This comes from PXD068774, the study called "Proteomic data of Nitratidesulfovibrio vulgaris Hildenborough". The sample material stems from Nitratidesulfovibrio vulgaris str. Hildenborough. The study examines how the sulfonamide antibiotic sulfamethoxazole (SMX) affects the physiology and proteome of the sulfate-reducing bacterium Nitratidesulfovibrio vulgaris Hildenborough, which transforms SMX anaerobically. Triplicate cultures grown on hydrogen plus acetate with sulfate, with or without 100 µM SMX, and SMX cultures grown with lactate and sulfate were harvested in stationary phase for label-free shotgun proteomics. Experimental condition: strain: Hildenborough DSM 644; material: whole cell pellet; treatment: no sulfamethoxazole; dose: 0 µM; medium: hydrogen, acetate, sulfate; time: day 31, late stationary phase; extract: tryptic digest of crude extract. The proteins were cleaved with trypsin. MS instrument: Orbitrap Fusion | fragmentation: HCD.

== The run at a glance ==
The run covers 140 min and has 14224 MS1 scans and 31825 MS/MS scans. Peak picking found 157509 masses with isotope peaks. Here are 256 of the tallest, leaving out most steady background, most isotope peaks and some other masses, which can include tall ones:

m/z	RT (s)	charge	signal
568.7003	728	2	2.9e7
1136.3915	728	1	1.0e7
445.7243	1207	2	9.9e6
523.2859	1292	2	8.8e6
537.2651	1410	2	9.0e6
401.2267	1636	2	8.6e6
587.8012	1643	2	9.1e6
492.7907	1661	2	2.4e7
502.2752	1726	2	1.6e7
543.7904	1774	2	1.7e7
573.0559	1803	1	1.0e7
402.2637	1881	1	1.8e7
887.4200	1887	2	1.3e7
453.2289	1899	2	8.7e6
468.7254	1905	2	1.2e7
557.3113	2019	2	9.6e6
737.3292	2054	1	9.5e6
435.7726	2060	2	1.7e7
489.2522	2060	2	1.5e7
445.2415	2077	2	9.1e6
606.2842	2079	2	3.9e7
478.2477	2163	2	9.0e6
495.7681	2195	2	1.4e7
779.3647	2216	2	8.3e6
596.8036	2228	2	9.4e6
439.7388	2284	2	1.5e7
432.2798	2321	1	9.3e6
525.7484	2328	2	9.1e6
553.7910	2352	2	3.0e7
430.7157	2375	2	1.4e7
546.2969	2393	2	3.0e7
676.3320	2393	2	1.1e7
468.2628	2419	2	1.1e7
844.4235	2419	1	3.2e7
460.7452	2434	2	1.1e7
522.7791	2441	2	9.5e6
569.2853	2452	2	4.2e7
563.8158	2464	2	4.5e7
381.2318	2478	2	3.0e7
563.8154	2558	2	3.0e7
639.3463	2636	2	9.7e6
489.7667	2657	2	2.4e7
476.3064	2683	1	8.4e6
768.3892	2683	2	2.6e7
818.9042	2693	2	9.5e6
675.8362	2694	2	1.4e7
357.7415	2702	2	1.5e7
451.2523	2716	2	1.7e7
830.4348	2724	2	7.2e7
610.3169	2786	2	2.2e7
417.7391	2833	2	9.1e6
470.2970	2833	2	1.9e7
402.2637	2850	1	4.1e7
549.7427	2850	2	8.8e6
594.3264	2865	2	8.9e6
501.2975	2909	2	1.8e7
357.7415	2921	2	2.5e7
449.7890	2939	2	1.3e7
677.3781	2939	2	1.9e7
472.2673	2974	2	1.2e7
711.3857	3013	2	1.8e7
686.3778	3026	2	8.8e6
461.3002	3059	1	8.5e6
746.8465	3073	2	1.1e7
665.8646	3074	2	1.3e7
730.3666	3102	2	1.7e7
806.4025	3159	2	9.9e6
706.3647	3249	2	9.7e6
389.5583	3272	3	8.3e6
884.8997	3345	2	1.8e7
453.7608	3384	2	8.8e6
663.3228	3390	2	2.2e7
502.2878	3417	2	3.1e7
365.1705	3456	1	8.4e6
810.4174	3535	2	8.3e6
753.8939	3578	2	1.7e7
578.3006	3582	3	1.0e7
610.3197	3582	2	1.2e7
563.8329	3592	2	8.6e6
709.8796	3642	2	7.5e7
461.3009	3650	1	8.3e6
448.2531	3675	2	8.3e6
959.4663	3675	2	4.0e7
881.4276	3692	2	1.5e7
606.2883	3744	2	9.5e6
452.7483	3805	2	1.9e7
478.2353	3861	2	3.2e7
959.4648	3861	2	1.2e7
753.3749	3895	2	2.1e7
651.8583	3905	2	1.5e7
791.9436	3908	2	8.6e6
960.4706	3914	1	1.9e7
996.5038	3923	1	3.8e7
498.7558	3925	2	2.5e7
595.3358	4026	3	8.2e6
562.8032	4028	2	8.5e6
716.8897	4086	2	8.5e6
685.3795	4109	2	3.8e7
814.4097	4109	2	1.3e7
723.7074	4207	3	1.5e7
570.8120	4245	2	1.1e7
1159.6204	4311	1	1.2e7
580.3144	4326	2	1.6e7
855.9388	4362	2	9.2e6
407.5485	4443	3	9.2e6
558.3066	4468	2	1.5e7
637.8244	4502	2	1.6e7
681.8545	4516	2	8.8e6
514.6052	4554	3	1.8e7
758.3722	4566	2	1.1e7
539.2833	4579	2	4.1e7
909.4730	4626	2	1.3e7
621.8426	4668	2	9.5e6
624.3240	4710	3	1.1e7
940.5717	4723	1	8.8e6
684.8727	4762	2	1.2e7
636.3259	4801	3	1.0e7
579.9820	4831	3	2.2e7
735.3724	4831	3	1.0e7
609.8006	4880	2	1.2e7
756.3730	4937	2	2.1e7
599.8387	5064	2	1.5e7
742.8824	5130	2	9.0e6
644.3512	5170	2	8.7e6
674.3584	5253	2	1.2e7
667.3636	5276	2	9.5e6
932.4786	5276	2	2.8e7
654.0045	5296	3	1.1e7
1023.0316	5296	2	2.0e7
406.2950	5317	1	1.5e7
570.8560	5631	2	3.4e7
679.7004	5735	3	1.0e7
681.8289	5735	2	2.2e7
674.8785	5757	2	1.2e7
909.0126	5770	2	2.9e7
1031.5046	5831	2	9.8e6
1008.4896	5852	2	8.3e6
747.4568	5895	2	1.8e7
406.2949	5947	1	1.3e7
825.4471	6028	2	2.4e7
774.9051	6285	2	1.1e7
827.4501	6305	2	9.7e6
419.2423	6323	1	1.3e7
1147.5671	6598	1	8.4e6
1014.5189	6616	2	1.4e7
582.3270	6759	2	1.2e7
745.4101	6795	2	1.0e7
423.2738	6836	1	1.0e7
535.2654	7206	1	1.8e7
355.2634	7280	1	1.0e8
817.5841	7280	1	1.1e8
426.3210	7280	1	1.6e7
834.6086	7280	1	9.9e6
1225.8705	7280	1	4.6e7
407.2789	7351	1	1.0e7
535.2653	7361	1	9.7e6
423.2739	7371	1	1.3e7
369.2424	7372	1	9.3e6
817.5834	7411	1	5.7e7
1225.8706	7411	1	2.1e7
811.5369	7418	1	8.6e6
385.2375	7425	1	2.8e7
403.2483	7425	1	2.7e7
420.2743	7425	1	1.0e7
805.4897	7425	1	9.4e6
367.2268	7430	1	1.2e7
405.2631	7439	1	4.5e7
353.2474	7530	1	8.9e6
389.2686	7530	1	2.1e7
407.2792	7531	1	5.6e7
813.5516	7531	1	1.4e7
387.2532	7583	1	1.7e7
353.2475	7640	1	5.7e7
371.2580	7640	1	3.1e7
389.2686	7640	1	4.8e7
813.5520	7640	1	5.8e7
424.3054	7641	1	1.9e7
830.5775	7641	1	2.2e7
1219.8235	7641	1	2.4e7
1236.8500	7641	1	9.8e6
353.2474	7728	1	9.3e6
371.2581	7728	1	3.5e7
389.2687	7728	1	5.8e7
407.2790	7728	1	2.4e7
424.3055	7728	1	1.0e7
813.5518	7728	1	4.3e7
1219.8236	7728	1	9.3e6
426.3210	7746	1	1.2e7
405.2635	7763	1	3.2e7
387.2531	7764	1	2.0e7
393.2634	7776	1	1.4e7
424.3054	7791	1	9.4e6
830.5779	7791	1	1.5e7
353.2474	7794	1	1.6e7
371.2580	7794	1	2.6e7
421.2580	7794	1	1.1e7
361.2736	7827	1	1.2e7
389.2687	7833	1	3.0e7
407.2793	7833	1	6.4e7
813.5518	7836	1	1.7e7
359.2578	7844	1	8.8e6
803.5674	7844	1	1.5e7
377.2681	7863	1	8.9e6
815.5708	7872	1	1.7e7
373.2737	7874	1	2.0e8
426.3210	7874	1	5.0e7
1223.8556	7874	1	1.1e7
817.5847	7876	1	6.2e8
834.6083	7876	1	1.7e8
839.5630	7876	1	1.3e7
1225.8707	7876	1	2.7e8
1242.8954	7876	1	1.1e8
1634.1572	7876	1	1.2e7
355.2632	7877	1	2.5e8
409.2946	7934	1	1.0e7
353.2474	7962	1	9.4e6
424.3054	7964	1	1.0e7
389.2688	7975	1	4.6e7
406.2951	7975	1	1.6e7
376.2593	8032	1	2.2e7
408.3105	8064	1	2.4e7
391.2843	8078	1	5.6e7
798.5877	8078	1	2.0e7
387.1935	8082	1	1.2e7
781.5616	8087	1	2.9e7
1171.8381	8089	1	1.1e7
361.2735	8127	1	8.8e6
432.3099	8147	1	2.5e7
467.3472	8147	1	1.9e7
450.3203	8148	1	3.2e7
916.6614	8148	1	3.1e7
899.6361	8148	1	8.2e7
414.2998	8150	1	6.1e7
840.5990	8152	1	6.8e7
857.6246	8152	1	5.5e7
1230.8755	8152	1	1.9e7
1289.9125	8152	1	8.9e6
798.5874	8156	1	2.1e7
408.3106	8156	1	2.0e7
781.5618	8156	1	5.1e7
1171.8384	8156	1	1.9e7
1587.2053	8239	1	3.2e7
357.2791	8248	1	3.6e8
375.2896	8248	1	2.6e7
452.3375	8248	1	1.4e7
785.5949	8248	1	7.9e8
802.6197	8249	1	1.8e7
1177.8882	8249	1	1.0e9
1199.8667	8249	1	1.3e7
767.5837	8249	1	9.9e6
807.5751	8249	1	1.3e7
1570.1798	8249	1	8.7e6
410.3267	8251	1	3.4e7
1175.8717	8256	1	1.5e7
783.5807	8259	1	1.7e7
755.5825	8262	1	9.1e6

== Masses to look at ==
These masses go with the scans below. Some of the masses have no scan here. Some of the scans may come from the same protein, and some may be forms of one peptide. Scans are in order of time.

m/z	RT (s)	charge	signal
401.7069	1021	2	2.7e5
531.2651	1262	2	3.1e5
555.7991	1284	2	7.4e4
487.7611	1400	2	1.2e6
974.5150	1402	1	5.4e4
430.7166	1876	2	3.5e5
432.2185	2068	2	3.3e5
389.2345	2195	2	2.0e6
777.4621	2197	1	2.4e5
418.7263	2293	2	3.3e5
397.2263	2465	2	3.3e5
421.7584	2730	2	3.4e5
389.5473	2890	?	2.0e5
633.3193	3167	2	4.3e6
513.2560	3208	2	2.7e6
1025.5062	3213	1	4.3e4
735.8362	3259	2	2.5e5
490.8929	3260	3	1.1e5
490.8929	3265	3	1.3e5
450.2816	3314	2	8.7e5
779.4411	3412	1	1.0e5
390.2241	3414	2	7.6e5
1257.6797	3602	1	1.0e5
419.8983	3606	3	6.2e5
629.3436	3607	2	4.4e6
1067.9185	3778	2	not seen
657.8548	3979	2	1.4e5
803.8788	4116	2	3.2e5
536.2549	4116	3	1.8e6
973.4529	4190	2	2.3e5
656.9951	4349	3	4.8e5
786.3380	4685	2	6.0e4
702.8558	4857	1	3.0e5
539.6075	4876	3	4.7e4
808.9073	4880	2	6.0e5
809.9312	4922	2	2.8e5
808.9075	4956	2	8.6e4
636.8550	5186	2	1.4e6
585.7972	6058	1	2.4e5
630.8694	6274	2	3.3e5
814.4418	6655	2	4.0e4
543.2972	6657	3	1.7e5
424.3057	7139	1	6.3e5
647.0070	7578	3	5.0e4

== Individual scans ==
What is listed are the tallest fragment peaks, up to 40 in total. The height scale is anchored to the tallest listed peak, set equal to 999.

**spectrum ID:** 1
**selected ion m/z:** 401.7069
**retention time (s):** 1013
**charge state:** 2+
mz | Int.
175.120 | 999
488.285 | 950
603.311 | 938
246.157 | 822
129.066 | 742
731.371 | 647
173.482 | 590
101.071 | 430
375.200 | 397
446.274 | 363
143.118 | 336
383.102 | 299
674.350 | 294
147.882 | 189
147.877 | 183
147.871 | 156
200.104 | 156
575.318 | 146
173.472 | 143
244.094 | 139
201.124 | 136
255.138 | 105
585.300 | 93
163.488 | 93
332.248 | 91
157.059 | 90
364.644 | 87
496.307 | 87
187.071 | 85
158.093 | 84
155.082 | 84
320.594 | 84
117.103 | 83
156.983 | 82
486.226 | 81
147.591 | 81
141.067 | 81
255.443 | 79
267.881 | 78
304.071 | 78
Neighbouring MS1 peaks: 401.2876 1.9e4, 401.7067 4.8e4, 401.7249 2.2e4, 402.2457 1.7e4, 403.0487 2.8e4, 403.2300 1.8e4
Assignment: AGADLEAR - very high, 99%
From: N5-carboxyaminoimidazole ribonucleotide mutase (purE, Q72ET1)
Fragment matches:
101.071,a2
129.066,b2
158.093,y1-NH3
175.120,y1
187.071,internal-AD
200.104,b3
244.094,internal-GAD
246.157,y2
375.200,y3
488.285,y4
585.300,y5-H2O
603.311,y5
674.350,y6
731.371,y7

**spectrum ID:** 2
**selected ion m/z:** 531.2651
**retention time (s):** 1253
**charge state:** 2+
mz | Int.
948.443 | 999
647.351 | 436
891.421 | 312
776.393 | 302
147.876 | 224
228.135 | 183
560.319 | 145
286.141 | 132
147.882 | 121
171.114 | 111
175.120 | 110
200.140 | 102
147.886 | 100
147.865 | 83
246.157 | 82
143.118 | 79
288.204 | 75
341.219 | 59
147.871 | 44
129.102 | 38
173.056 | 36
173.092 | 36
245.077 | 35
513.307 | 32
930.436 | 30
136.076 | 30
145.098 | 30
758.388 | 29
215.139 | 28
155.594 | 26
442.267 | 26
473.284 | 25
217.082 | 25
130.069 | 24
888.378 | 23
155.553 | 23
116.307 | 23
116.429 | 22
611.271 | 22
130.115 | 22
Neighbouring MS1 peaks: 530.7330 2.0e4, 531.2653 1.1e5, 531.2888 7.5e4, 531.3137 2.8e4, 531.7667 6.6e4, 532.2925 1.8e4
Assignment: IGDESSNIAR - very high, 99%
From: Phosphate-specific transport system accessory protein PhoU (phoU, Q72D45)
Fragment matches:
143.118,a2
171.114,b2
173.056,internal-GD
175.120,y1
200.140,internal-NI-CO
217.082,internal-ES
228.135,internal-NI
245.077,internal-DE
246.157,y2
286.141,b3
473.284,y4
560.319,y5
647.351,y6
758.388,y7-H2O
776.393,y7
891.421,y8
930.436,y9-H2O
948.443,y9

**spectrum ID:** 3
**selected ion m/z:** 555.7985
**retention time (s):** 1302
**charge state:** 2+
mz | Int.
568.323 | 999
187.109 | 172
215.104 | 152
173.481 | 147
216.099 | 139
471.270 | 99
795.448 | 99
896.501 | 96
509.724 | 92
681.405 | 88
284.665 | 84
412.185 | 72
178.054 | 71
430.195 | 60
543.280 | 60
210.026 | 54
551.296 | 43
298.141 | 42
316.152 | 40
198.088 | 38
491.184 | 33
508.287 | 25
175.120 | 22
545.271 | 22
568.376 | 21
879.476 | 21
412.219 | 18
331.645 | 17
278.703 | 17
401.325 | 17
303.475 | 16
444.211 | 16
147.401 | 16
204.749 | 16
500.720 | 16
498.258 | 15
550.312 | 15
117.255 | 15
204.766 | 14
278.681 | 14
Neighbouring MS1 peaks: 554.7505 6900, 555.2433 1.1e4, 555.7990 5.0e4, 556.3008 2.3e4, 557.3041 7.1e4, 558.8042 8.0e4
Assignment: DVTNLPPAQR - very high, 99%
From: ABC transporter, ATP-binding protein (DVU_3161, Q725I8)
Fragment matches:
175.120,y1
187.109,a2
198.088,internal-TN-H2O
215.104,b2
216.099,internal-TN
284.665,y5²⁺
298.141,b3-H2O
316.152,b3
412.185,b4-H2O
430.195,b4
471.270,y4
543.280,b5
551.296,y5-NH3
568.323,y5
681.405,y6
795.448,y7
879.476,y8-NH3
896.501,y8

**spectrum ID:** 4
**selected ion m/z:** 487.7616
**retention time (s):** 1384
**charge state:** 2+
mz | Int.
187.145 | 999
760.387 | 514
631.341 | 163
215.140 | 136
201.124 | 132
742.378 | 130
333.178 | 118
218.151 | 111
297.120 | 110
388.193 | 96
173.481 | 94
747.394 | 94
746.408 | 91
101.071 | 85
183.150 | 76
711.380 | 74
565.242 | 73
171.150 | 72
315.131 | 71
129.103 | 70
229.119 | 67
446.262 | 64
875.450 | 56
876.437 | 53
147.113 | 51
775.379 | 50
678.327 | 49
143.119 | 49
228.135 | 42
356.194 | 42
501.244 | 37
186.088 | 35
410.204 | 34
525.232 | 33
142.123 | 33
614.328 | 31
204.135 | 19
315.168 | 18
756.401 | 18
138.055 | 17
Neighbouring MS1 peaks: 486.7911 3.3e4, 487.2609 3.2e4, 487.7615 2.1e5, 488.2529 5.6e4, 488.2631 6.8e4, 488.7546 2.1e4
Assignment: TIEGQLDAK - very high, 99%
From: 6,7-dimethyl-8-ribityllumazine synthase (ribH, P61940)
Fragment matches:
101.071,immonium Q
129.103,y1-H2O
147.113,y1
186.088,internal-GQ
187.145,a2
201.124,y2-NH3
215.140,b2
218.151,y2
229.119,internal-LD
297.120,internal-EGQ-H2O
315.131,internal-EGQ
315.168,y3-H2O
333.178,y3
446.262,y4
631.341,y6
742.378,y7-H2O
760.387,y7

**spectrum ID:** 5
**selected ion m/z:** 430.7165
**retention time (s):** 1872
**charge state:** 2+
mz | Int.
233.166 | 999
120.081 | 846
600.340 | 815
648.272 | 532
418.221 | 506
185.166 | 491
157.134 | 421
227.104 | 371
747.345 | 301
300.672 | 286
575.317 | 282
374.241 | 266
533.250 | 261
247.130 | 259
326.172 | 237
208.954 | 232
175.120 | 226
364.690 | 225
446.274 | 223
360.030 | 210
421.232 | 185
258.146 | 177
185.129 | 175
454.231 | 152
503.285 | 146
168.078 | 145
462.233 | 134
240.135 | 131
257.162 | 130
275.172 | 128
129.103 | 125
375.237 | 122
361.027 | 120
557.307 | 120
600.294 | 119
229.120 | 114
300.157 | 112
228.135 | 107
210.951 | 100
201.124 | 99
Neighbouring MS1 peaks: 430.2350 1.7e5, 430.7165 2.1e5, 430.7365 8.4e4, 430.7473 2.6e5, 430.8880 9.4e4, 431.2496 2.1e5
Assignment: IVDDGWR - very high, 98%
From: ABC transporter, ATP-binding protein (DVU_3161, Q725I8)
Fragment matches:
175.120,y1
185.166,a2
418.221,y3
533.250,y4
648.272,y5
747.345,y6

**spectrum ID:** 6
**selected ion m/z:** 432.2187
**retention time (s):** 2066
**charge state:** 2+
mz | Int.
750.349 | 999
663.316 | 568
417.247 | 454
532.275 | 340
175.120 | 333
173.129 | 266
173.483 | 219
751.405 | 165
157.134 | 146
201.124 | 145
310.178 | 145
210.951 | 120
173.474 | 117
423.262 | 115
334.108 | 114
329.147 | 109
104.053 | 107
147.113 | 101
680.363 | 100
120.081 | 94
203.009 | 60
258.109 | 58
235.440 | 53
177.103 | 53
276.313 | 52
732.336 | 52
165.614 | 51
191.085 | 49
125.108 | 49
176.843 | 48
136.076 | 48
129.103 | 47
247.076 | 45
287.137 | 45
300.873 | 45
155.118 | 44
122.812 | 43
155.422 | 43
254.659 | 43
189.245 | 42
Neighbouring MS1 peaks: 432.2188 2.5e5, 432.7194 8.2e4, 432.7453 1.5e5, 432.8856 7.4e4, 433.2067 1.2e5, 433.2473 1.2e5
Assignment: LSMDLER - very high, 99%
From: Phosphate-specific transport system accessory protein PhoU (phoU, Q72D45)
Fragment matches:
104.053,immonium M
173.129,a2
175.120,y1
201.124,b2
247.076,internal-MD
287.137,y2-NH3
334.108,internal-SMD
417.247,y3
532.275,y4
663.316,y5
732.336,y6-H2O
750.349,y6

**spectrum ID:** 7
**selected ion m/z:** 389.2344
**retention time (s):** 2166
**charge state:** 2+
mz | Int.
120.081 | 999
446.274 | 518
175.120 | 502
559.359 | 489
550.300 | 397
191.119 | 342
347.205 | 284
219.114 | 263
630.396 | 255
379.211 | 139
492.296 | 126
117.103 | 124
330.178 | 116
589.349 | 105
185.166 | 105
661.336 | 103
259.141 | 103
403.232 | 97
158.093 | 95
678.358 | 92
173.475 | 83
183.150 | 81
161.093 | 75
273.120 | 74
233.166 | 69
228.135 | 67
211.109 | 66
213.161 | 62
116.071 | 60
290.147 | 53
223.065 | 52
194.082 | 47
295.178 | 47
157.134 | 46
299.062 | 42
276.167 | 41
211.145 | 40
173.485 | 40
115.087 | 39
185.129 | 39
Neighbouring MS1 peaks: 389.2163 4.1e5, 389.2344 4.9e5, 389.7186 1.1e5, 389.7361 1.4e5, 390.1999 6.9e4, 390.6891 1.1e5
Assignment: FAIVATR - very high, 99%
From: 6,7-dimethyl-8-ribityllumazine synthase (ribH, P61940)
Fragment matches:
120.081,immonium F
157.134,internal-AI-CO
158.093,y1-NH3
175.120,y1
185.129,internal-AI
185.166,internal-IV-CO
191.119,a2
213.161,internal-IV
219.114,b2
259.141,y2-NH3
276.167,y2
330.178,y3-NH3
347.205,y3
446.274,y4
559.359,y5
630.396,y6

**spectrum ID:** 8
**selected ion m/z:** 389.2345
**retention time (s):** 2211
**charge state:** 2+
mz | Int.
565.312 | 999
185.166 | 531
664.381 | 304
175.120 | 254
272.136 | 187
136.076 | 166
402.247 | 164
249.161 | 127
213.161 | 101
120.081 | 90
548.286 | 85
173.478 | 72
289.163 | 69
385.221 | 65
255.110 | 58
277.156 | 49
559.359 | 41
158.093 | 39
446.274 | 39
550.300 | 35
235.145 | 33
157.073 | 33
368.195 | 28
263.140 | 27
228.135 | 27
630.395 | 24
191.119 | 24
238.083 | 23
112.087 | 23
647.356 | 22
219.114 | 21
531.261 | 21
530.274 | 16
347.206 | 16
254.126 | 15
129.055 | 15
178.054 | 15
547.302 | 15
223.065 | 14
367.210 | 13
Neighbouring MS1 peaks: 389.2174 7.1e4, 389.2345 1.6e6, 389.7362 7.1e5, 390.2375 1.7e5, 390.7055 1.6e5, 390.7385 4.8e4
Same precursor as scan 7. Recurring here: that scan's b2, y1, y3, y4, y5 and y6.
Assignment: FAIVATR - high, 90%
From: 6,7-dimethyl-8-ribityllumazine synthase (ribH, P61940)
Fragment matches:
112.087,immonium R-NH3
120.081,immonium F
158.093,y1-NH3
175.120,y1
191.119,a2
219.114,b2
347.206,y3
446.274,y4
559.359,y5
630.395,y6

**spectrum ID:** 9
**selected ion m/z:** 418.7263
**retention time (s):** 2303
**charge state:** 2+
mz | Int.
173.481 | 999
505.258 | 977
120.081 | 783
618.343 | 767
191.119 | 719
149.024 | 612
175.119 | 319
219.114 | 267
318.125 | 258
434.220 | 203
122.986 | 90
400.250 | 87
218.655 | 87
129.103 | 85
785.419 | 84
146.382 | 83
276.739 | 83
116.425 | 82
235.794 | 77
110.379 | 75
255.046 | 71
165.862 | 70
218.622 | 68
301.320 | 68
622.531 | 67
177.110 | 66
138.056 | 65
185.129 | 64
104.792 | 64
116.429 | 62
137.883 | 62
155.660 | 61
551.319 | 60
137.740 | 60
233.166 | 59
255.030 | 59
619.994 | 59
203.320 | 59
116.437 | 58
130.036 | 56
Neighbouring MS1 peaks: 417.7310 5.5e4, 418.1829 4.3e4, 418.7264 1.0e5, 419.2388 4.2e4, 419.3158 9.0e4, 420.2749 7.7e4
Assignment: AFIAVC[+57.0215]R - low, 55%; else AFLAAMGR - very low, 15%; else anything else - very low, 30%
From: Phosphonate ABC transporter, permease protein (DVU_1935, Q72AQ7), if the peptide is right
Fragment matches (first sequence):
120.081,immonium F
175.119,y1
185.129,internal-IA
191.119,a2
219.114,b2
318.125,y2-NH3
434.220,y3
505.258,y4
618.343,y5

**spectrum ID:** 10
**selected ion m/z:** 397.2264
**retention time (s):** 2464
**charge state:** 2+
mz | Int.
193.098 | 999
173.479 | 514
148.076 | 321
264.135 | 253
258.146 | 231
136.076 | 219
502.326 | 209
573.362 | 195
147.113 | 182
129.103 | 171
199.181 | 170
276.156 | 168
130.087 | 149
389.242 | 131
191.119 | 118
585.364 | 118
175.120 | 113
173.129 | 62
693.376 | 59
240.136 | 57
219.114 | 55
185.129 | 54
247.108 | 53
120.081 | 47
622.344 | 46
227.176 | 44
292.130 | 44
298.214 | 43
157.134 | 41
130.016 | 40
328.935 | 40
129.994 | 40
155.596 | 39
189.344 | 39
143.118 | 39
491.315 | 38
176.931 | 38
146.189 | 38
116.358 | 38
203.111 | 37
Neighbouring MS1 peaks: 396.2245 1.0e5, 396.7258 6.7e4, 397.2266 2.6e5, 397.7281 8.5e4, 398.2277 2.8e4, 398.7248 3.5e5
Assignment: LAGYLEK - very low, 30%; else anything else - moderate, 70%
Fragment matches:
129.103,y1-H2O
130.087,y1-NH3
136.076,immonium Y
147.113,y1
157.134,a2
185.129,b2
258.146,y2-H2O
276.156,y2
292.130,internal-AGY
389.242,y3

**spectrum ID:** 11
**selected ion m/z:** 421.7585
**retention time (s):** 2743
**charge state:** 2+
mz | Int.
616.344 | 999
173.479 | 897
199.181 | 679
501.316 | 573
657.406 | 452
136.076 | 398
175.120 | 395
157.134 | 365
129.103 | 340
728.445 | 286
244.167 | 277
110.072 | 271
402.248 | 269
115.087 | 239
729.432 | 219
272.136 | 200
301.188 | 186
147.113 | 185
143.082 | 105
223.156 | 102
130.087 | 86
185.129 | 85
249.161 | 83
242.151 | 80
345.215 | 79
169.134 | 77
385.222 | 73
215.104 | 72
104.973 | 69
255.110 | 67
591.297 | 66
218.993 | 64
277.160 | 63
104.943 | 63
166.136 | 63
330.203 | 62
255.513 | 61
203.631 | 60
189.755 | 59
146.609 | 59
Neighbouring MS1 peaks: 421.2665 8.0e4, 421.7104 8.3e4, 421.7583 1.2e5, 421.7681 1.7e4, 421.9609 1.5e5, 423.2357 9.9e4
Assignment: LIDVLNR - very high, 99%
From: Putative ABC transporter ATP-binding protein DVU_1056 (DVU_1056, Q72D73)
Fragment matches:
175.120,y1
199.181,a2
272.136,y2-NH3
385.222,y3-NH3
402.248,y3
501.316,y4
616.344,y5
729.432,y6

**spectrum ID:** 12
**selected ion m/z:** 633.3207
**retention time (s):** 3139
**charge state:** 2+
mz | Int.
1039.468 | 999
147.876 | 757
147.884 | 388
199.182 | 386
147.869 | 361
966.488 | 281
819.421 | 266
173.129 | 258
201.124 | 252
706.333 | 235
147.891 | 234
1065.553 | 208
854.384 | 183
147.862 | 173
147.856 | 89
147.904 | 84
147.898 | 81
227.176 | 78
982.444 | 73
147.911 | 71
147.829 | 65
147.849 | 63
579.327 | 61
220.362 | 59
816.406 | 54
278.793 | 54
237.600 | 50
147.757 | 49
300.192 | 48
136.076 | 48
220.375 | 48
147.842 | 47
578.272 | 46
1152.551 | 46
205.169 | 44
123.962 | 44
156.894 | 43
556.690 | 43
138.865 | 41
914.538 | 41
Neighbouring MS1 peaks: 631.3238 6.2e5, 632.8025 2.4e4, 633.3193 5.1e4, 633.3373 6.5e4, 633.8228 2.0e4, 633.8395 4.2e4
Assignment: LIGGAC[+57.0215]DYLQR - very high, 99%
From: 6,7-dimethyl-8-ribityllumazine synthase (ribH, P61940)
Fragment matches:
136.076,immonium Y
199.182,a2
227.176,b2
579.327,y4
854.384,y6
982.444,y8
1039.468,y9
1152.551,y10
Probable co-eluting peptide: TVVFIQC[+57.0215]VGSR/2 at m/z 633.34, with b2 201.124, b3 300.192, y5 578.272, y6 706.333, y7 819.421, y8 966.488, y9 1065.553

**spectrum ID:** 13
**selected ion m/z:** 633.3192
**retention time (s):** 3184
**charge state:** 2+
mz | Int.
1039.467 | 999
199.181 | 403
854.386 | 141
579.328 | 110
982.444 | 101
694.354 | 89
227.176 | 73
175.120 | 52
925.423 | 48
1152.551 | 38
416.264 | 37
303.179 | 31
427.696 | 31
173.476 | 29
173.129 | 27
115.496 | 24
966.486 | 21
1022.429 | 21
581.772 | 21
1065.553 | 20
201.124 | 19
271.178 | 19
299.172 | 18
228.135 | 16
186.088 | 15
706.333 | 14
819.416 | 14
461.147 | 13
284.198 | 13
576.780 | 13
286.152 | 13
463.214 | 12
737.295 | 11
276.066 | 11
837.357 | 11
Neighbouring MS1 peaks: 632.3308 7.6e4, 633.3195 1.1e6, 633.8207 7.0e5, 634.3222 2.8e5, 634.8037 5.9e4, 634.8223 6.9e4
The same precursor as scan 12. Recurring here: scan 12's b2, y4, y6, y8, y9 and y10.
Assignment: LIGGAC[+57.0215]DYLQR - very high, 99%
From: 6,7-dimethyl-8-ribityllumazine synthase (ribH, P61940)
Fragment matches:
175.120,y1
186.088,internal-GGA
199.181,a2
227.176,b2
228.135,internal-IGG
276.066,internal-C[+57.0215]D
284.198,b3
286.152,y2-NH3
299.172,internal-IGGA
303.179,y2
416.264,y3
427.696,y6²⁺
463.214,y7²⁺
576.780,y10²⁺
579.328,y4
694.354,y5
837.357,y6-NH3
854.386,y6
925.423,y7
982.444,y8
1039.467,y9
1152.551,y10

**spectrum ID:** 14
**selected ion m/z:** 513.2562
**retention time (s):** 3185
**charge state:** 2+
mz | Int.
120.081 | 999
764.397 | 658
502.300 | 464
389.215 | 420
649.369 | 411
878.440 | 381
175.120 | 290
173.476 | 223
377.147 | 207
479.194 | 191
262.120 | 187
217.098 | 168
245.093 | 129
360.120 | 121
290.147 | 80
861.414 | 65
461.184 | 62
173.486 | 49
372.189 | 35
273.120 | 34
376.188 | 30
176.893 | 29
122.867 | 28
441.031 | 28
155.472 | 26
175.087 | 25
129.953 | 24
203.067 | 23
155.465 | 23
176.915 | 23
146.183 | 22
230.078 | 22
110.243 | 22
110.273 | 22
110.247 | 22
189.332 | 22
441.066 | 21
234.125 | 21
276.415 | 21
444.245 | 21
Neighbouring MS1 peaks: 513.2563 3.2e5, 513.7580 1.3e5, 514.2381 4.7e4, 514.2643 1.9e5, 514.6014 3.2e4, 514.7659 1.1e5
Assignment: FNDFIVDR - very high, 99%
From: 6,7-dimethyl-8-ribityllumazine synthase (ribH, P61940)
Fragment matches:
120.081,immonium F
175.120,y1
230.078,internal-ND
234.125,a2
245.093,b2-NH3
262.120,b2
273.120,y2-NH3
290.147,y2
360.120,b3-NH3
372.189,y3-NH3
376.188,internal-DFI
377.147,b3
389.215,y3
502.300,y4
649.369,y5
764.397,y6
861.414,y7-NH3
878.440,y7

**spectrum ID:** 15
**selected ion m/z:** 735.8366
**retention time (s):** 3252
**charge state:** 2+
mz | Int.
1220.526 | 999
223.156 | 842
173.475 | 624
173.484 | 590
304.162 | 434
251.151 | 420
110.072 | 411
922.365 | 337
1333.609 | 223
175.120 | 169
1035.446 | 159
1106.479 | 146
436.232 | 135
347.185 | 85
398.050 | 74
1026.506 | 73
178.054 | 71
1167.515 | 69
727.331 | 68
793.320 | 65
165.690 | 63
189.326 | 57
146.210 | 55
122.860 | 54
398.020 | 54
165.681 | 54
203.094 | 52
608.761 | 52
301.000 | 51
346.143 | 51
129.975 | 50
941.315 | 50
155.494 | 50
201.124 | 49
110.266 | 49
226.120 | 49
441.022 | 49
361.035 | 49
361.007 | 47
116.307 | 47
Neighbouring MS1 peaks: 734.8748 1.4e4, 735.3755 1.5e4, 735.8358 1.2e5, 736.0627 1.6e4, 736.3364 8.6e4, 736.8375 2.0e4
Assignment: HINALEC[+57.0215]DVDER - very high, 99%
From: Phosphate-specific transport system accessory protein PhoU (phoU, Q72D45)
Fragment matches:
110.072,immonium H
175.120,y1
223.156,a2
251.151,b2
304.162,y2
347.185,b3-H2O
436.232,b4
727.331,p-NH3²⁺
793.320,y6
922.365,y7
1035.446,y8
1106.479,y9
1167.515,b10
1220.526,y10
1333.609,y11

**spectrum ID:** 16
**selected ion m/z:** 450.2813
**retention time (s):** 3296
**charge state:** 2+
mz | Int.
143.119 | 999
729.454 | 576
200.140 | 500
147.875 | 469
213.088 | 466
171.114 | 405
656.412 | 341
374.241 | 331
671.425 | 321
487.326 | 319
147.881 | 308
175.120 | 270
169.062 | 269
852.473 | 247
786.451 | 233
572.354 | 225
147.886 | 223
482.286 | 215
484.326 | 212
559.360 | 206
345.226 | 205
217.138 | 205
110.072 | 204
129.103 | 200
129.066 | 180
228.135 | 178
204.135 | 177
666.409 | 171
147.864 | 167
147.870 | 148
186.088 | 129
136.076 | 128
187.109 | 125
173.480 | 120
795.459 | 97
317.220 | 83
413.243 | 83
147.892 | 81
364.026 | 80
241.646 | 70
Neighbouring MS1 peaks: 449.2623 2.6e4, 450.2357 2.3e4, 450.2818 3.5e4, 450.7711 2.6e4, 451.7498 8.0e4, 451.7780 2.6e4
Assignment: AVEILGLGK - very high, 99%
From: ABC transporter, ATP-binding protein (DVU_3161, Q725I8)
Fragment matches:
129.103,y1-H2O
143.119,a2
171.114,b2
187.109,y2-NH3
204.135,y2
228.135,internal-GLG
317.220,y3
374.241,y4
413.243,b4
487.326,y5
729.454,y7

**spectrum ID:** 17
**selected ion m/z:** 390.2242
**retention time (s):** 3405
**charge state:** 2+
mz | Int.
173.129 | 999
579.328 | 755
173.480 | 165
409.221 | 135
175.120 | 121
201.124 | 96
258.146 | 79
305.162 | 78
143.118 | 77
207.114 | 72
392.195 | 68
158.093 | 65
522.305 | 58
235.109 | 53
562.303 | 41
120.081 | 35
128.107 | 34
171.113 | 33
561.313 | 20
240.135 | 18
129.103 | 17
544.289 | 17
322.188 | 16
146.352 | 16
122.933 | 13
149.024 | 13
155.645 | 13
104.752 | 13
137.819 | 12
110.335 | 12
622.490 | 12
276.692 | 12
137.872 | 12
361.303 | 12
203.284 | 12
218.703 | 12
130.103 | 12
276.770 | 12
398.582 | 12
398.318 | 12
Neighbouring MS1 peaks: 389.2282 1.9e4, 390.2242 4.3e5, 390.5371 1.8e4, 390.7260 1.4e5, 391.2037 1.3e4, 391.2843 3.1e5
Assignment: SLGISFR - very high, 99%
From: N5-carboxyaminoimidazole ribonucleotide mutase (purE, Q72ET1)
Fragment matches:
120.081,immonium F
143.118,internal-LG-CO
158.093,y1-NH3
171.113,internal-LG
173.129,a2
175.120,y1
201.124,b2
207.114,internal-SF-CO
235.109,internal-SF
240.135,b3-H2O
258.146,b3
305.162,y2-NH3
322.188,y2
392.195,y3-NH3
409.221,y3
522.305,y4
561.313,y5-H2O
562.303,y5-NH3
579.328,y5

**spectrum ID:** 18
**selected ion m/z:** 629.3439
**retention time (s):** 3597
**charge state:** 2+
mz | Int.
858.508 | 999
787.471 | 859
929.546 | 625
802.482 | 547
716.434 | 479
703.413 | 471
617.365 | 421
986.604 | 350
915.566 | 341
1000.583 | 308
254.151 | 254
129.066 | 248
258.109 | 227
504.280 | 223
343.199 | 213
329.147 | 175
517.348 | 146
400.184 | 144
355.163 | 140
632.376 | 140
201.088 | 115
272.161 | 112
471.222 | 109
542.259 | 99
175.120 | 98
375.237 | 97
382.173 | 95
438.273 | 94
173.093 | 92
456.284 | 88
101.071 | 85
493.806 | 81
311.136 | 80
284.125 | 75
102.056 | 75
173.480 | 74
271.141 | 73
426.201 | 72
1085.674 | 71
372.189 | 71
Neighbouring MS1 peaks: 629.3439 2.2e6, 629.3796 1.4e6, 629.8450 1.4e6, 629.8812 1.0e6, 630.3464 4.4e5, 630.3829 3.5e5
Assignment: GAEAAAAVLETVR - very high, 99%
From: 6,7-dimethyl-8-ribityllumazine synthase (ribH, P61940)
Fragment matches:
101.071,a2
102.056,immonium E
129.066,b2
175.120,y1
201.088,internal-AE
258.109,b3
311.136,b4-H2O
329.147,b4
372.189,a5
375.237,y3
382.173,b5-H2O
400.184,b5
471.222,b6
504.280,y4
542.259,b7
617.365,y5
716.434,y6
787.471,y7
858.508,y8
929.546,y9
1000.583,y10
Probable co-eluting peptide: ATVALVADTLRK/2 at m/z 629.38, with b2 173.093, b3 272.161, b4 343.199, b5 456.284, y4 517.348, y5 632.376, y6 703.413, y7 802.482, y8 915.566, y9 986.604, y10 1085.674

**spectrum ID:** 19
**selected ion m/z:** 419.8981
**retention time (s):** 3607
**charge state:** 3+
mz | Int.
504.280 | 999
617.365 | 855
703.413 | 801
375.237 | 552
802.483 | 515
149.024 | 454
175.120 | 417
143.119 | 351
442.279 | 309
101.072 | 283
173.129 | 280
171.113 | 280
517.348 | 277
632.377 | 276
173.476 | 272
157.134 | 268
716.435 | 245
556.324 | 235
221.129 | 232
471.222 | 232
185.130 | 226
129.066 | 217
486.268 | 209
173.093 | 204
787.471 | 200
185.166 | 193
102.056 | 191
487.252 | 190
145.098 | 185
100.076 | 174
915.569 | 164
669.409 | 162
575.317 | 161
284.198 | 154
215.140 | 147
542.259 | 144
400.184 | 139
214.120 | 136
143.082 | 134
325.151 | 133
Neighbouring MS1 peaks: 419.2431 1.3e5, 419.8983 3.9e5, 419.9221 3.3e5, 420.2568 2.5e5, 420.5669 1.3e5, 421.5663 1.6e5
Same neutral mass as scan 18, at another charge and at about the same time. The peaks in common include scan 18's b6, b7, y1, y3, y4, y5, y6 and y7.
Assignment: GAEAAAAVLETVR - very high, 99%
From: 6,7-dimethyl-8-ribityllumazine synthase (ribH, P61940)
Fragment matches:
101.072,a2
102.056,immonium E
129.066,b2
143.082,internal-AA
143.119,internal-AV-CO
171.113,internal-AV
175.120,y1
214.120,internal-AAA
284.198,internal-AVL
375.237,y3
400.184,b5
471.222,b6
486.268,y4-H2O
487.252,y4-NH3
504.280,y4
542.259,b7
617.365,y5
716.435,y6
787.471,y7
Probable co-eluting peptide: ATVALVADTLRK/3 at m/z 419.92, with b2 173.093, y4 517.348, y5 632.377, y6 703.413, y7 802.483, y8 915.569

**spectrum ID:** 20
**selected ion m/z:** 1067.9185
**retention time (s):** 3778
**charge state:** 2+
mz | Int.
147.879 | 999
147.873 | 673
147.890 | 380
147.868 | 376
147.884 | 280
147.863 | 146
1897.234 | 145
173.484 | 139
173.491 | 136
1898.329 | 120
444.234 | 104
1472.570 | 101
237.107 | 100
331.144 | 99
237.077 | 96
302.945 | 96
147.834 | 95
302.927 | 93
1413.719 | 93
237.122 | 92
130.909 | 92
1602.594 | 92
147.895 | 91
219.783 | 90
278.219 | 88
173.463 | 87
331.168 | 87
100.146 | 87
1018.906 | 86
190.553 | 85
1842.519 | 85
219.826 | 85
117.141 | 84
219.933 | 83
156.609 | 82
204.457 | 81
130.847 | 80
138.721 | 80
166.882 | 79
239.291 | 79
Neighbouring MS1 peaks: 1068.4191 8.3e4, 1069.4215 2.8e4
Assignment: no reliable match

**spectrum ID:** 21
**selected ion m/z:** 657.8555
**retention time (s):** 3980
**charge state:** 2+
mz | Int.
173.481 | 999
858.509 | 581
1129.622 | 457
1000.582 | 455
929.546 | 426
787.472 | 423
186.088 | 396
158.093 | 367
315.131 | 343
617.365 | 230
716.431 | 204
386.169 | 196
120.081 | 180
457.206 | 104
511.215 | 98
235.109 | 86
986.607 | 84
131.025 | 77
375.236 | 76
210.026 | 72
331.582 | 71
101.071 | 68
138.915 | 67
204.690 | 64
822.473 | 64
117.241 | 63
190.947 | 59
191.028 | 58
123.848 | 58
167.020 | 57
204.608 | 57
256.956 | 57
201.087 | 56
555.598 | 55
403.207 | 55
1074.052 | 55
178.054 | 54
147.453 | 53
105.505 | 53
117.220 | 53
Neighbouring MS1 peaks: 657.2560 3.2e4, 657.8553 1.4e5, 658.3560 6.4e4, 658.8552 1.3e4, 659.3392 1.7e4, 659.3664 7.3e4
Compared with scan 18, the neutral mass is about 57.02 Da heavier. Shared peaks include that scan's y3, y5, y6, y7, y8, y9 and y10. Shifted by that mass: that scan's b2 to 186.088, b3 to 315.131, b4 to 386.169, b5 to 457.206.
Assignment: [+57.0215]-GAEAAAAVLETVR - moderate, 65%; else anything else - very low, 35%
From: 6,7-dimethyl-8-ribityllumazine synthase (ribH, P61940), if the peptide is right
Fragment matches:
158.093,a2
186.088,b2
201.087,internal-AE
315.131,b3
375.236,y3
386.169,b4
457.206,b5
617.365,y5
716.431,y6
787.472,y7
858.509,y8
929.546,y9
1000.582,y10
1129.622,y11

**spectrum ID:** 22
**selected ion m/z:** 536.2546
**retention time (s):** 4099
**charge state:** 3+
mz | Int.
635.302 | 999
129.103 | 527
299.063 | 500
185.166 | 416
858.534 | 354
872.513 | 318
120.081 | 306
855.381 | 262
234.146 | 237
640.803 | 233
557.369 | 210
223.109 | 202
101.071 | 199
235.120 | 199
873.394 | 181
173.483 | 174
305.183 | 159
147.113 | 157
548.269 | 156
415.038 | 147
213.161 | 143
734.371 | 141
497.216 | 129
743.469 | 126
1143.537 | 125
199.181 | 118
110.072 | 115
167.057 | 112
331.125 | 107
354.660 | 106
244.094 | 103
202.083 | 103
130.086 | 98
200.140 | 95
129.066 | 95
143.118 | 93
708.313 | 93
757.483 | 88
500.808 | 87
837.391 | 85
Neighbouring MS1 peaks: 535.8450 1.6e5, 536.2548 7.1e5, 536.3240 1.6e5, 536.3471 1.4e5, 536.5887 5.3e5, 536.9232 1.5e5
Assignment: GATPHFDFVSNEASK - very high, 99%
From: 6,7-dimethyl-8-ribityllumazine synthase (ribH, P61940)
Fragment matches:
101.071,a2
110.072,immonium H
120.081,immonium F
129.066,b2
129.103,y1-H2O
130.086,y1-NH3
147.113,y1
202.083,internal-SN
234.146,y2
235.120,internal-PH
244.094,internal-NE
305.183,y3
331.125,internal-SNE
354.660,b7-H2O²⁺
497.216,internal-PHFD
548.269,y5
635.302,y6
640.803,y11²⁺
708.313,b7-H2O
734.371,y7
855.381,b8-H2O
873.394,b8
1143.537,y10

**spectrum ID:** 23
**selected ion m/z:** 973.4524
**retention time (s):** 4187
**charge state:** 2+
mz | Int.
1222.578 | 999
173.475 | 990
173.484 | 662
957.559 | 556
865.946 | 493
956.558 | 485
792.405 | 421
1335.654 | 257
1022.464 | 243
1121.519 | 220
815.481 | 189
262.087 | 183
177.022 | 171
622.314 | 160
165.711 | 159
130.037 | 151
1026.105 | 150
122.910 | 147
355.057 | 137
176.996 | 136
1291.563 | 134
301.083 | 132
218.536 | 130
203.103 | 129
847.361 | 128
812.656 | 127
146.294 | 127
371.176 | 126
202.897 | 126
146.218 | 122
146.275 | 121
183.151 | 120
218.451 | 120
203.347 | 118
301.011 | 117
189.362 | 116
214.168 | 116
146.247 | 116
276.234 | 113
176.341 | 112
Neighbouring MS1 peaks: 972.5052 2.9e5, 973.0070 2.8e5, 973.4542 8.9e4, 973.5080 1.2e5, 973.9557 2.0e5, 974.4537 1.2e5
Assignment: TC[+57.0215]TTFLTVDDGIVC[+57.0215]TSR - high, 90%
From: Putative ABC transporter ATP-binding protein DVU_1056 (DVU_1056, Q72D73)
Fragment matches:
262.087,b2
792.405,y7
1022.464,y9
1121.519,y10
1222.578,y11
1335.654,y12

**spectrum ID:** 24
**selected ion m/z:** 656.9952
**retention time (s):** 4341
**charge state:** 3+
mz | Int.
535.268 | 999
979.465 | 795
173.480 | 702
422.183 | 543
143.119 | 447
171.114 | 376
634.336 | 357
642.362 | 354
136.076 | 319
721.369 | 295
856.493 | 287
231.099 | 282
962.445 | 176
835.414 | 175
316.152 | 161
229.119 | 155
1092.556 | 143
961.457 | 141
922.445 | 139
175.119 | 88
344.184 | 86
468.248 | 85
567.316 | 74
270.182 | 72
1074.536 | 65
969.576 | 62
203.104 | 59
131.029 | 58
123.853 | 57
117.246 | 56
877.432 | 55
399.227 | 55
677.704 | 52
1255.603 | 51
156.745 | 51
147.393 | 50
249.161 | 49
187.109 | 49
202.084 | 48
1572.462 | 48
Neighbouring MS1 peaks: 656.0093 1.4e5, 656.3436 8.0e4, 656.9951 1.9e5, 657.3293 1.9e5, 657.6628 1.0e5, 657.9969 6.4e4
Assignment: AVVESVEYLGSNSVLSC[+57.0215]R - very high, 99%
From: ABC transporter, ATP-binding protein (DVU_3161, Q725I8)
Fragment matches:
136.076,immonium Y
143.119,a2
171.114,b2
175.119,y1
187.109,internal-SV
202.084,internal-SN
229.119,internal-VE
270.182,b3
316.152,internal-VES
399.227,b4
422.183,y3
468.248,b5-H2O
535.268,y4
567.316,b6-H2O
634.336,y5
721.369,y6
835.414,y7
877.432,b8
922.445,y8
961.457,y9-H2O
962.445,y9-NH3
979.465,y9
1074.536,y10-H2O
1092.556,y10

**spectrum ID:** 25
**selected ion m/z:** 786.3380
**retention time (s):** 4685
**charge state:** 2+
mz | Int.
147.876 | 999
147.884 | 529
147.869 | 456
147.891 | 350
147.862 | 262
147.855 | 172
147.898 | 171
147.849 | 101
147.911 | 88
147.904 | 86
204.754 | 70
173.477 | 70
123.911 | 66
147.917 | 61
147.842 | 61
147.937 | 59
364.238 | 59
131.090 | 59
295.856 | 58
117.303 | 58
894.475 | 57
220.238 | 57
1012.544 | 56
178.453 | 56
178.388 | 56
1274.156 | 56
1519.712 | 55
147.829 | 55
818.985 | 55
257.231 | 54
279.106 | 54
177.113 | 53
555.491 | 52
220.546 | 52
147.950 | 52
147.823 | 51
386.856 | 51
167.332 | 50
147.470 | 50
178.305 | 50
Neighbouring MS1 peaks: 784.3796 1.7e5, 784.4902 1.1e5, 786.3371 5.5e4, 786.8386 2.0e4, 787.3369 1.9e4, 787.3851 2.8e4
Assignment: unknown

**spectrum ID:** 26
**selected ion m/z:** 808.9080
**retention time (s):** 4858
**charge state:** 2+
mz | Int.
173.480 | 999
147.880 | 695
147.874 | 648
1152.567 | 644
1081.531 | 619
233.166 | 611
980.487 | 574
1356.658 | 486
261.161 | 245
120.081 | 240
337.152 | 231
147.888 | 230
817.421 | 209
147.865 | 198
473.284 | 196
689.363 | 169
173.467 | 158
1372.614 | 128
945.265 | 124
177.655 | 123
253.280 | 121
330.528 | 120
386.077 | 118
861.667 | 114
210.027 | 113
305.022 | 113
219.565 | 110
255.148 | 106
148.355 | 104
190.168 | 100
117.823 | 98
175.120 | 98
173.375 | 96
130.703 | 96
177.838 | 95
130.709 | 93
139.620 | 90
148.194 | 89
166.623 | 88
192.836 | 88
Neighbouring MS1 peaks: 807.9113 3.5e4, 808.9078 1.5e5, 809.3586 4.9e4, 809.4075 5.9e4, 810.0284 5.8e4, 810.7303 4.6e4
Assignment: FIGFATYQTDANLR - very high, 99%
From: Phosphonate ABC transporter, permease protein (DVU_1935, Q72AQ7)
Fragment matches:
120.081,immonium F
175.120,y1
233.166,a2
261.161,b2
473.284,y4
689.363,y6
817.421,y7
980.487,y8
1081.531,y9
1152.567,y10
1356.658,y12

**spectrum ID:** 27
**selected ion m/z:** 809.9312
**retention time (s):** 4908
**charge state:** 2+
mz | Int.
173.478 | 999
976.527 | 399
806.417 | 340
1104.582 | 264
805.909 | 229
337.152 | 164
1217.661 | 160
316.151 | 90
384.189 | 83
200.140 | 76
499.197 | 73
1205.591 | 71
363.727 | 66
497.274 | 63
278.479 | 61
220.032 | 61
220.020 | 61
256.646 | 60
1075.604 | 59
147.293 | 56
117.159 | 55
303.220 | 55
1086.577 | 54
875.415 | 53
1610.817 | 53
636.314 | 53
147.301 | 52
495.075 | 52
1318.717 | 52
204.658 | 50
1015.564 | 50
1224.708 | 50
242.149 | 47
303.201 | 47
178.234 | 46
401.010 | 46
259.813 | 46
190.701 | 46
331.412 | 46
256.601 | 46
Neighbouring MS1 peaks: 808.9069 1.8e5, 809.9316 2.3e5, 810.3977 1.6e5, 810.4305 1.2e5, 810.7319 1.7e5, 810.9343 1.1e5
Assignment: ATQTLQGLGLEGFGAR - high, 90%
From: Putative ABC transporter ATP-binding protein DVU_1056 (DVU_1056, Q72D73)
Fragment matches:
384.189,b4-H2O
497.274,b5-H2O
636.314,y6
806.417,y8
976.527,y10
1086.577,y11-H2O
1104.582,y11
1217.661,y12
1318.717,y13

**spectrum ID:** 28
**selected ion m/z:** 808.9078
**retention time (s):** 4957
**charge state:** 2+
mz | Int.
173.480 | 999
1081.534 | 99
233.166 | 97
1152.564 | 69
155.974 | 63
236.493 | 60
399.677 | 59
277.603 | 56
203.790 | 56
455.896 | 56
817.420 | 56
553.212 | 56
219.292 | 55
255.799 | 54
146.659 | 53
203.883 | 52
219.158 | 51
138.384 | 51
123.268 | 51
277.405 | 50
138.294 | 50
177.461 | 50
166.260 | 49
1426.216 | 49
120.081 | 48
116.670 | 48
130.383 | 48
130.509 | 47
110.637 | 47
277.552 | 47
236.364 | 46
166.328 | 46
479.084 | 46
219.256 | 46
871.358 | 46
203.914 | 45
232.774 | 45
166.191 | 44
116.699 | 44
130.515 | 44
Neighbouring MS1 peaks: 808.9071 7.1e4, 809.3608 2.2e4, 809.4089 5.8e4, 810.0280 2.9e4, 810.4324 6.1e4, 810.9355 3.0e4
The same precursor as scan 26, but 2 min later. Recurring here: scan 26's y7, y9 and y10.
Assignment: FIGFATYQTDANLR - low, 60%; else anything else - low, 40%
From: Phosphonate ABC transporter, permease protein (DVU_1935, Q72AQ7), if the peptide is right
Fragment matches:
120.081,immonium F
233.166,a2
817.420,y7
1081.534,y9
1152.564,y10

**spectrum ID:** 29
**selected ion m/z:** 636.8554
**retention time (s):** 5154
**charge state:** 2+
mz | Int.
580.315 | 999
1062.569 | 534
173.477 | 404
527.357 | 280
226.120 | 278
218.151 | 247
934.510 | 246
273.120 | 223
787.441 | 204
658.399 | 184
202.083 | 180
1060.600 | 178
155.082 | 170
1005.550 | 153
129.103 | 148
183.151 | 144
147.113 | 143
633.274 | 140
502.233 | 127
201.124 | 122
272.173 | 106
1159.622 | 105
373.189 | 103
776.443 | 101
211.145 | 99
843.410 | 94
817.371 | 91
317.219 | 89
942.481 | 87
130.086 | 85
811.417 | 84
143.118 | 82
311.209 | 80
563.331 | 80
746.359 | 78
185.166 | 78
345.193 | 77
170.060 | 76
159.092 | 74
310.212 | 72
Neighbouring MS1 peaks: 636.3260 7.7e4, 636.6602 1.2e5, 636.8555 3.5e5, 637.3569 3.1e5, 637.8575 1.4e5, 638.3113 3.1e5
Assignment: IPGAFEMPLVAK - very high, 99%
From: 6,7-dimethyl-8-ribityllumazine synthase (ribH, P61940)
Fragment matches:
129.103,y1-H2O
130.086,y1-NH3
147.113,y1
155.082,internal-PG
183.151,a2
201.124,y2-NH3
211.145,b2
218.151,y2
226.120,internal-PGA
310.212,internal-PLV
317.219,y3
373.189,internal-PGAF
502.233,internal-PGAFE
527.357,y5
580.315,y11²⁺
633.274,internal-PGAFEM
658.399,y6
746.359,b7
787.441,y7
843.410,b8
934.510,y8
1005.550,y9
1062.569,y10
1159.622,y11

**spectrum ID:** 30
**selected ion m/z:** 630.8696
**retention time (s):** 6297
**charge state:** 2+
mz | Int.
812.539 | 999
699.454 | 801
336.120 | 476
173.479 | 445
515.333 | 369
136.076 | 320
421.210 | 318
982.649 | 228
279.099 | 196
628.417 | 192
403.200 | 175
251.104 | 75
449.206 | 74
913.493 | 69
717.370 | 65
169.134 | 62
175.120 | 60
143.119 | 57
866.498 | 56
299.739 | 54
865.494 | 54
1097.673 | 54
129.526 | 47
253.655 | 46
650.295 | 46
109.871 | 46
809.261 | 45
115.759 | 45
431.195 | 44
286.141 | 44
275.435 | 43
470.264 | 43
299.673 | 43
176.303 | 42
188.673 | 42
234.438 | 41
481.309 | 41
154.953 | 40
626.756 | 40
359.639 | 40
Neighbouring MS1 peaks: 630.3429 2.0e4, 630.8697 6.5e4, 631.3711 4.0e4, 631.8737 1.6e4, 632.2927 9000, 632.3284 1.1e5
Assignment: YDGIIALGAVIR - very high, 99%
From: 6,7-dimethyl-8-ribityllumazine synthase (ribH, P61940)
Fragment matches:
136.076,immonium Y
175.120,y1
251.104,a2
279.099,b2
286.141,internal-DGI
336.120,b3
421.210,a4
431.195,b4-H2O
449.206,b4
515.333,y5
628.417,y6
699.454,y7
812.539,y8
982.649,y10
1097.673,y11

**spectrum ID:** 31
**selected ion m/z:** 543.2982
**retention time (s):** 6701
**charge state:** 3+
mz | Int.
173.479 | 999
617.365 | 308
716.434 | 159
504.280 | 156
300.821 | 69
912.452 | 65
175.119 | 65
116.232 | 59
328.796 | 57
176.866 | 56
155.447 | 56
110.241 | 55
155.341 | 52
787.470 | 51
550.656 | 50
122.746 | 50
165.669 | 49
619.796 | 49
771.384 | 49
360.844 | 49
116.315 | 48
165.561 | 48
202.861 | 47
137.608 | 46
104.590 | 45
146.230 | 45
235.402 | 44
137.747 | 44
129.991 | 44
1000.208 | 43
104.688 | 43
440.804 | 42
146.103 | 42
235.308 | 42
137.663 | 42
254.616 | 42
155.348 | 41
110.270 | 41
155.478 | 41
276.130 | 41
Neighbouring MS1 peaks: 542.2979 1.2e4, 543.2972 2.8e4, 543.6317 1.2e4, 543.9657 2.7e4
Relative to scan 18, this peptide measures about 370.20 Da heavier. The peaks in common include scan 18's y1, y4, y5, y6 and y7. Moved by the same mass: that scan's b7 to 912.452 (b11 here).
Assignment: AGNKGAEAAAAVLETVR - high, 90%
From: 6,7-dimethyl-8-ribityllumazine synthase (ribH, P61940)
Fragment matches:
175.119,y1
504.280,y4
617.365,y5
716.434,y6
787.470,y7
912.452,b11

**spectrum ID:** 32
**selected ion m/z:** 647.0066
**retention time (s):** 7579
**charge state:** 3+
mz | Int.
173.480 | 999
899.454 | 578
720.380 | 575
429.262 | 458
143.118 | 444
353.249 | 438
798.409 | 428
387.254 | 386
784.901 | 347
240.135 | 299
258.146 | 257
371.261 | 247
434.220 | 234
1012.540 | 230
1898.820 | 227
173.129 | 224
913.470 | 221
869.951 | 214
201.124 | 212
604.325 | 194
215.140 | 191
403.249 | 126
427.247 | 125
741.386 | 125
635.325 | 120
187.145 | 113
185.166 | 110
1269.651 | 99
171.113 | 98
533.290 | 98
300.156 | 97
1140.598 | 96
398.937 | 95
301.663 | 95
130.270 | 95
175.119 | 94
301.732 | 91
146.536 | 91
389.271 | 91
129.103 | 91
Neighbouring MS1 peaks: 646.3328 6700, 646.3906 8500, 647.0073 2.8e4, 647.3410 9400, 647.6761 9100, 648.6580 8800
Assignment: LSGLEGLEQLTGHAVGMAR - very high, 99%
From: Phosphate-specific transport system accessory protein PhoU (phoU, Q72D45)
Fragment matches:
143.118,internal-GL-CO
171.113,internal-GL
173.129,a2
175.119,y1
187.145,internal-LT-CO
201.124,b2
215.140,internal-LT
240.135,b3-H2O
258.146,b3
300.156,internal-GLE
434.220,y4
533.290,y5
604.325,y6
635.325,y12²⁺
720.380,y14²⁺
741.386,y7
784.901,y15²⁺
798.409,y8
869.951,y17²⁺
899.454,y9
913.470,y18²⁺
1012.540,y10
1140.598,y11
1269.651,y12

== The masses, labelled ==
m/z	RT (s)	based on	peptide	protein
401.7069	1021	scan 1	AGADLEAR	purE
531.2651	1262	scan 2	IGDESSNIAR	phoU
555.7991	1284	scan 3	DVTNLPPAQR	ABC transporter, ATP-binding protein (Q725I8)
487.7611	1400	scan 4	TIEGQLDAK	ribH
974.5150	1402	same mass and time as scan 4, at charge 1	TIEGQLDAK	ribH
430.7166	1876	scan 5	IVDDGWR	ABC transporter, ATP-binding protein (Q725I8)
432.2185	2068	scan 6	LSMDLER	phoU
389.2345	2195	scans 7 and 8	FAIVATR	ribH
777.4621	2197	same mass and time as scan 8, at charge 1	FAIVATR	ribH
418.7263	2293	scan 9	AFIAVC[+57.0215]R (uncertain)	Phosphonate ABC transporter, permease protein (Q72AQ7), if the peptide is right
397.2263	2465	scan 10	LAGYLEK (only a guess)	-
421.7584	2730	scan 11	LIDVLNR	DVU_1056
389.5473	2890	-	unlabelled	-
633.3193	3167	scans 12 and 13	LIGGAC[+57.0215]DYLQR	ribH
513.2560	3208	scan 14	FNDFIVDR	ribH
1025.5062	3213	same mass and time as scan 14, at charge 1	FNDFIVDR	ribH
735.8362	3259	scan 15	HINALEC[+57.0215]DVDER	phoU
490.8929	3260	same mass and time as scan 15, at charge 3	HINALEC[+57.0215]DVDER	phoU
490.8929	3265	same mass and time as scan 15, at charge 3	HINALEC[+57.0215]DVDER	phoU
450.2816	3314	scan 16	AVEILGLGK	ABC transporter, ATP-binding protein (Q725I8)
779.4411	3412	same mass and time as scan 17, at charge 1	SLGISFR	purE
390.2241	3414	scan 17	SLGISFR	purE
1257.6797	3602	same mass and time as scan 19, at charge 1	GAEAAAAVLETVR	ribH
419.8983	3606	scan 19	GAEAAAAVLETVR	ribH
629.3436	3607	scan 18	GAEAAAAVLETVR	ribH
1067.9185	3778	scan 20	unlabelled	-
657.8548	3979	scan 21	[+57.0215]-GAEAAAAVLETVR (uncertain)	ribH, if the peptide is right
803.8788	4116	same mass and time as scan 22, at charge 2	GATPHFDFVSNEASK	ribH
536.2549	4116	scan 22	GATPHFDFVSNEASK	ribH
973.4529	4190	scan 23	TC[+57.0215]TTFLTVDDGIVC[+57.0215]TSR	DVU_1056
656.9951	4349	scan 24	AVVESVEYLGSNSVLSC[+57.0215]R	ABC transporter, ATP-binding protein (Q725I8)
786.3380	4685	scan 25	unlabelled	-
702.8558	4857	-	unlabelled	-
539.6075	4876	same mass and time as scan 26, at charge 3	FIGFATYQTDANLR	Phosphonate ABC transporter, permease protein (Q72AQ7)
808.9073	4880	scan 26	FIGFATYQTDANLR	Phosphonate ABC transporter, permease protein (Q72AQ7)
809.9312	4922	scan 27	ATQTLQGLGLEGFGAR	DVU_1056
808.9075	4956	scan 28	FIGFATYQTDANLR (uncertain)	Phosphonate ABC transporter, permease protein (Q72AQ7), if the peptide is right
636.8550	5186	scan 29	IPGAFEMPLVAK	ribH
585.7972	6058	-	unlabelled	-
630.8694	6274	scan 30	YDGIIALGAVIR	ribH
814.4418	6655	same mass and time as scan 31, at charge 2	AGNKGAEAAAAVLETVR	ribH
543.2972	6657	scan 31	AGNKGAEAAAAVLETVR	ribH
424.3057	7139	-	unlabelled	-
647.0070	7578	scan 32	LSGLEGLEQLTGHAVGMAR	phoU

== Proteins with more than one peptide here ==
- Scans 1 and 17: 2 peptides of N5-carboxyaminoimidazole ribonucleotide mutase (purE, Q72ET1). These scans cover residues 26-32 and 156-163 of its 166 residues.
- Scans 2, 6, 15 and 32: 4 peptides of Phosphate-specific transport system accessory protein PhoU (phoU, Q72D45). These scans cover residues 51-62, 86-102 and 113-131 of its 221 residues.
- Scans 3, 5, 16 and 24: 4 peptides of ABC transporter, ATP-binding protein (DVU_3161, Q725I8). These scans cover residues 66-75, 117-125 and 280-304 of its 349 residues.
- Scans 4, 7, 8, 12, 13, 14, 18, 19, 22, 29, 30 and 31: 9 peptides of 6,7-dimethyl-8-ribityllumazine synthase (ribH, P61940). These scans cover residues 6-14, 18-43, 56-67, 75-101 and 135-151 of its 156 residues. Scan 21 may belong here too.
- Scans 11, 23 and 27: 3 peptides of Putative ABC transporter ATP-binding protein DVU_1056 (DVU_1056, Q72D73). These scans cover residues 126-141, 184-190 and 208-224 of its 273 residues.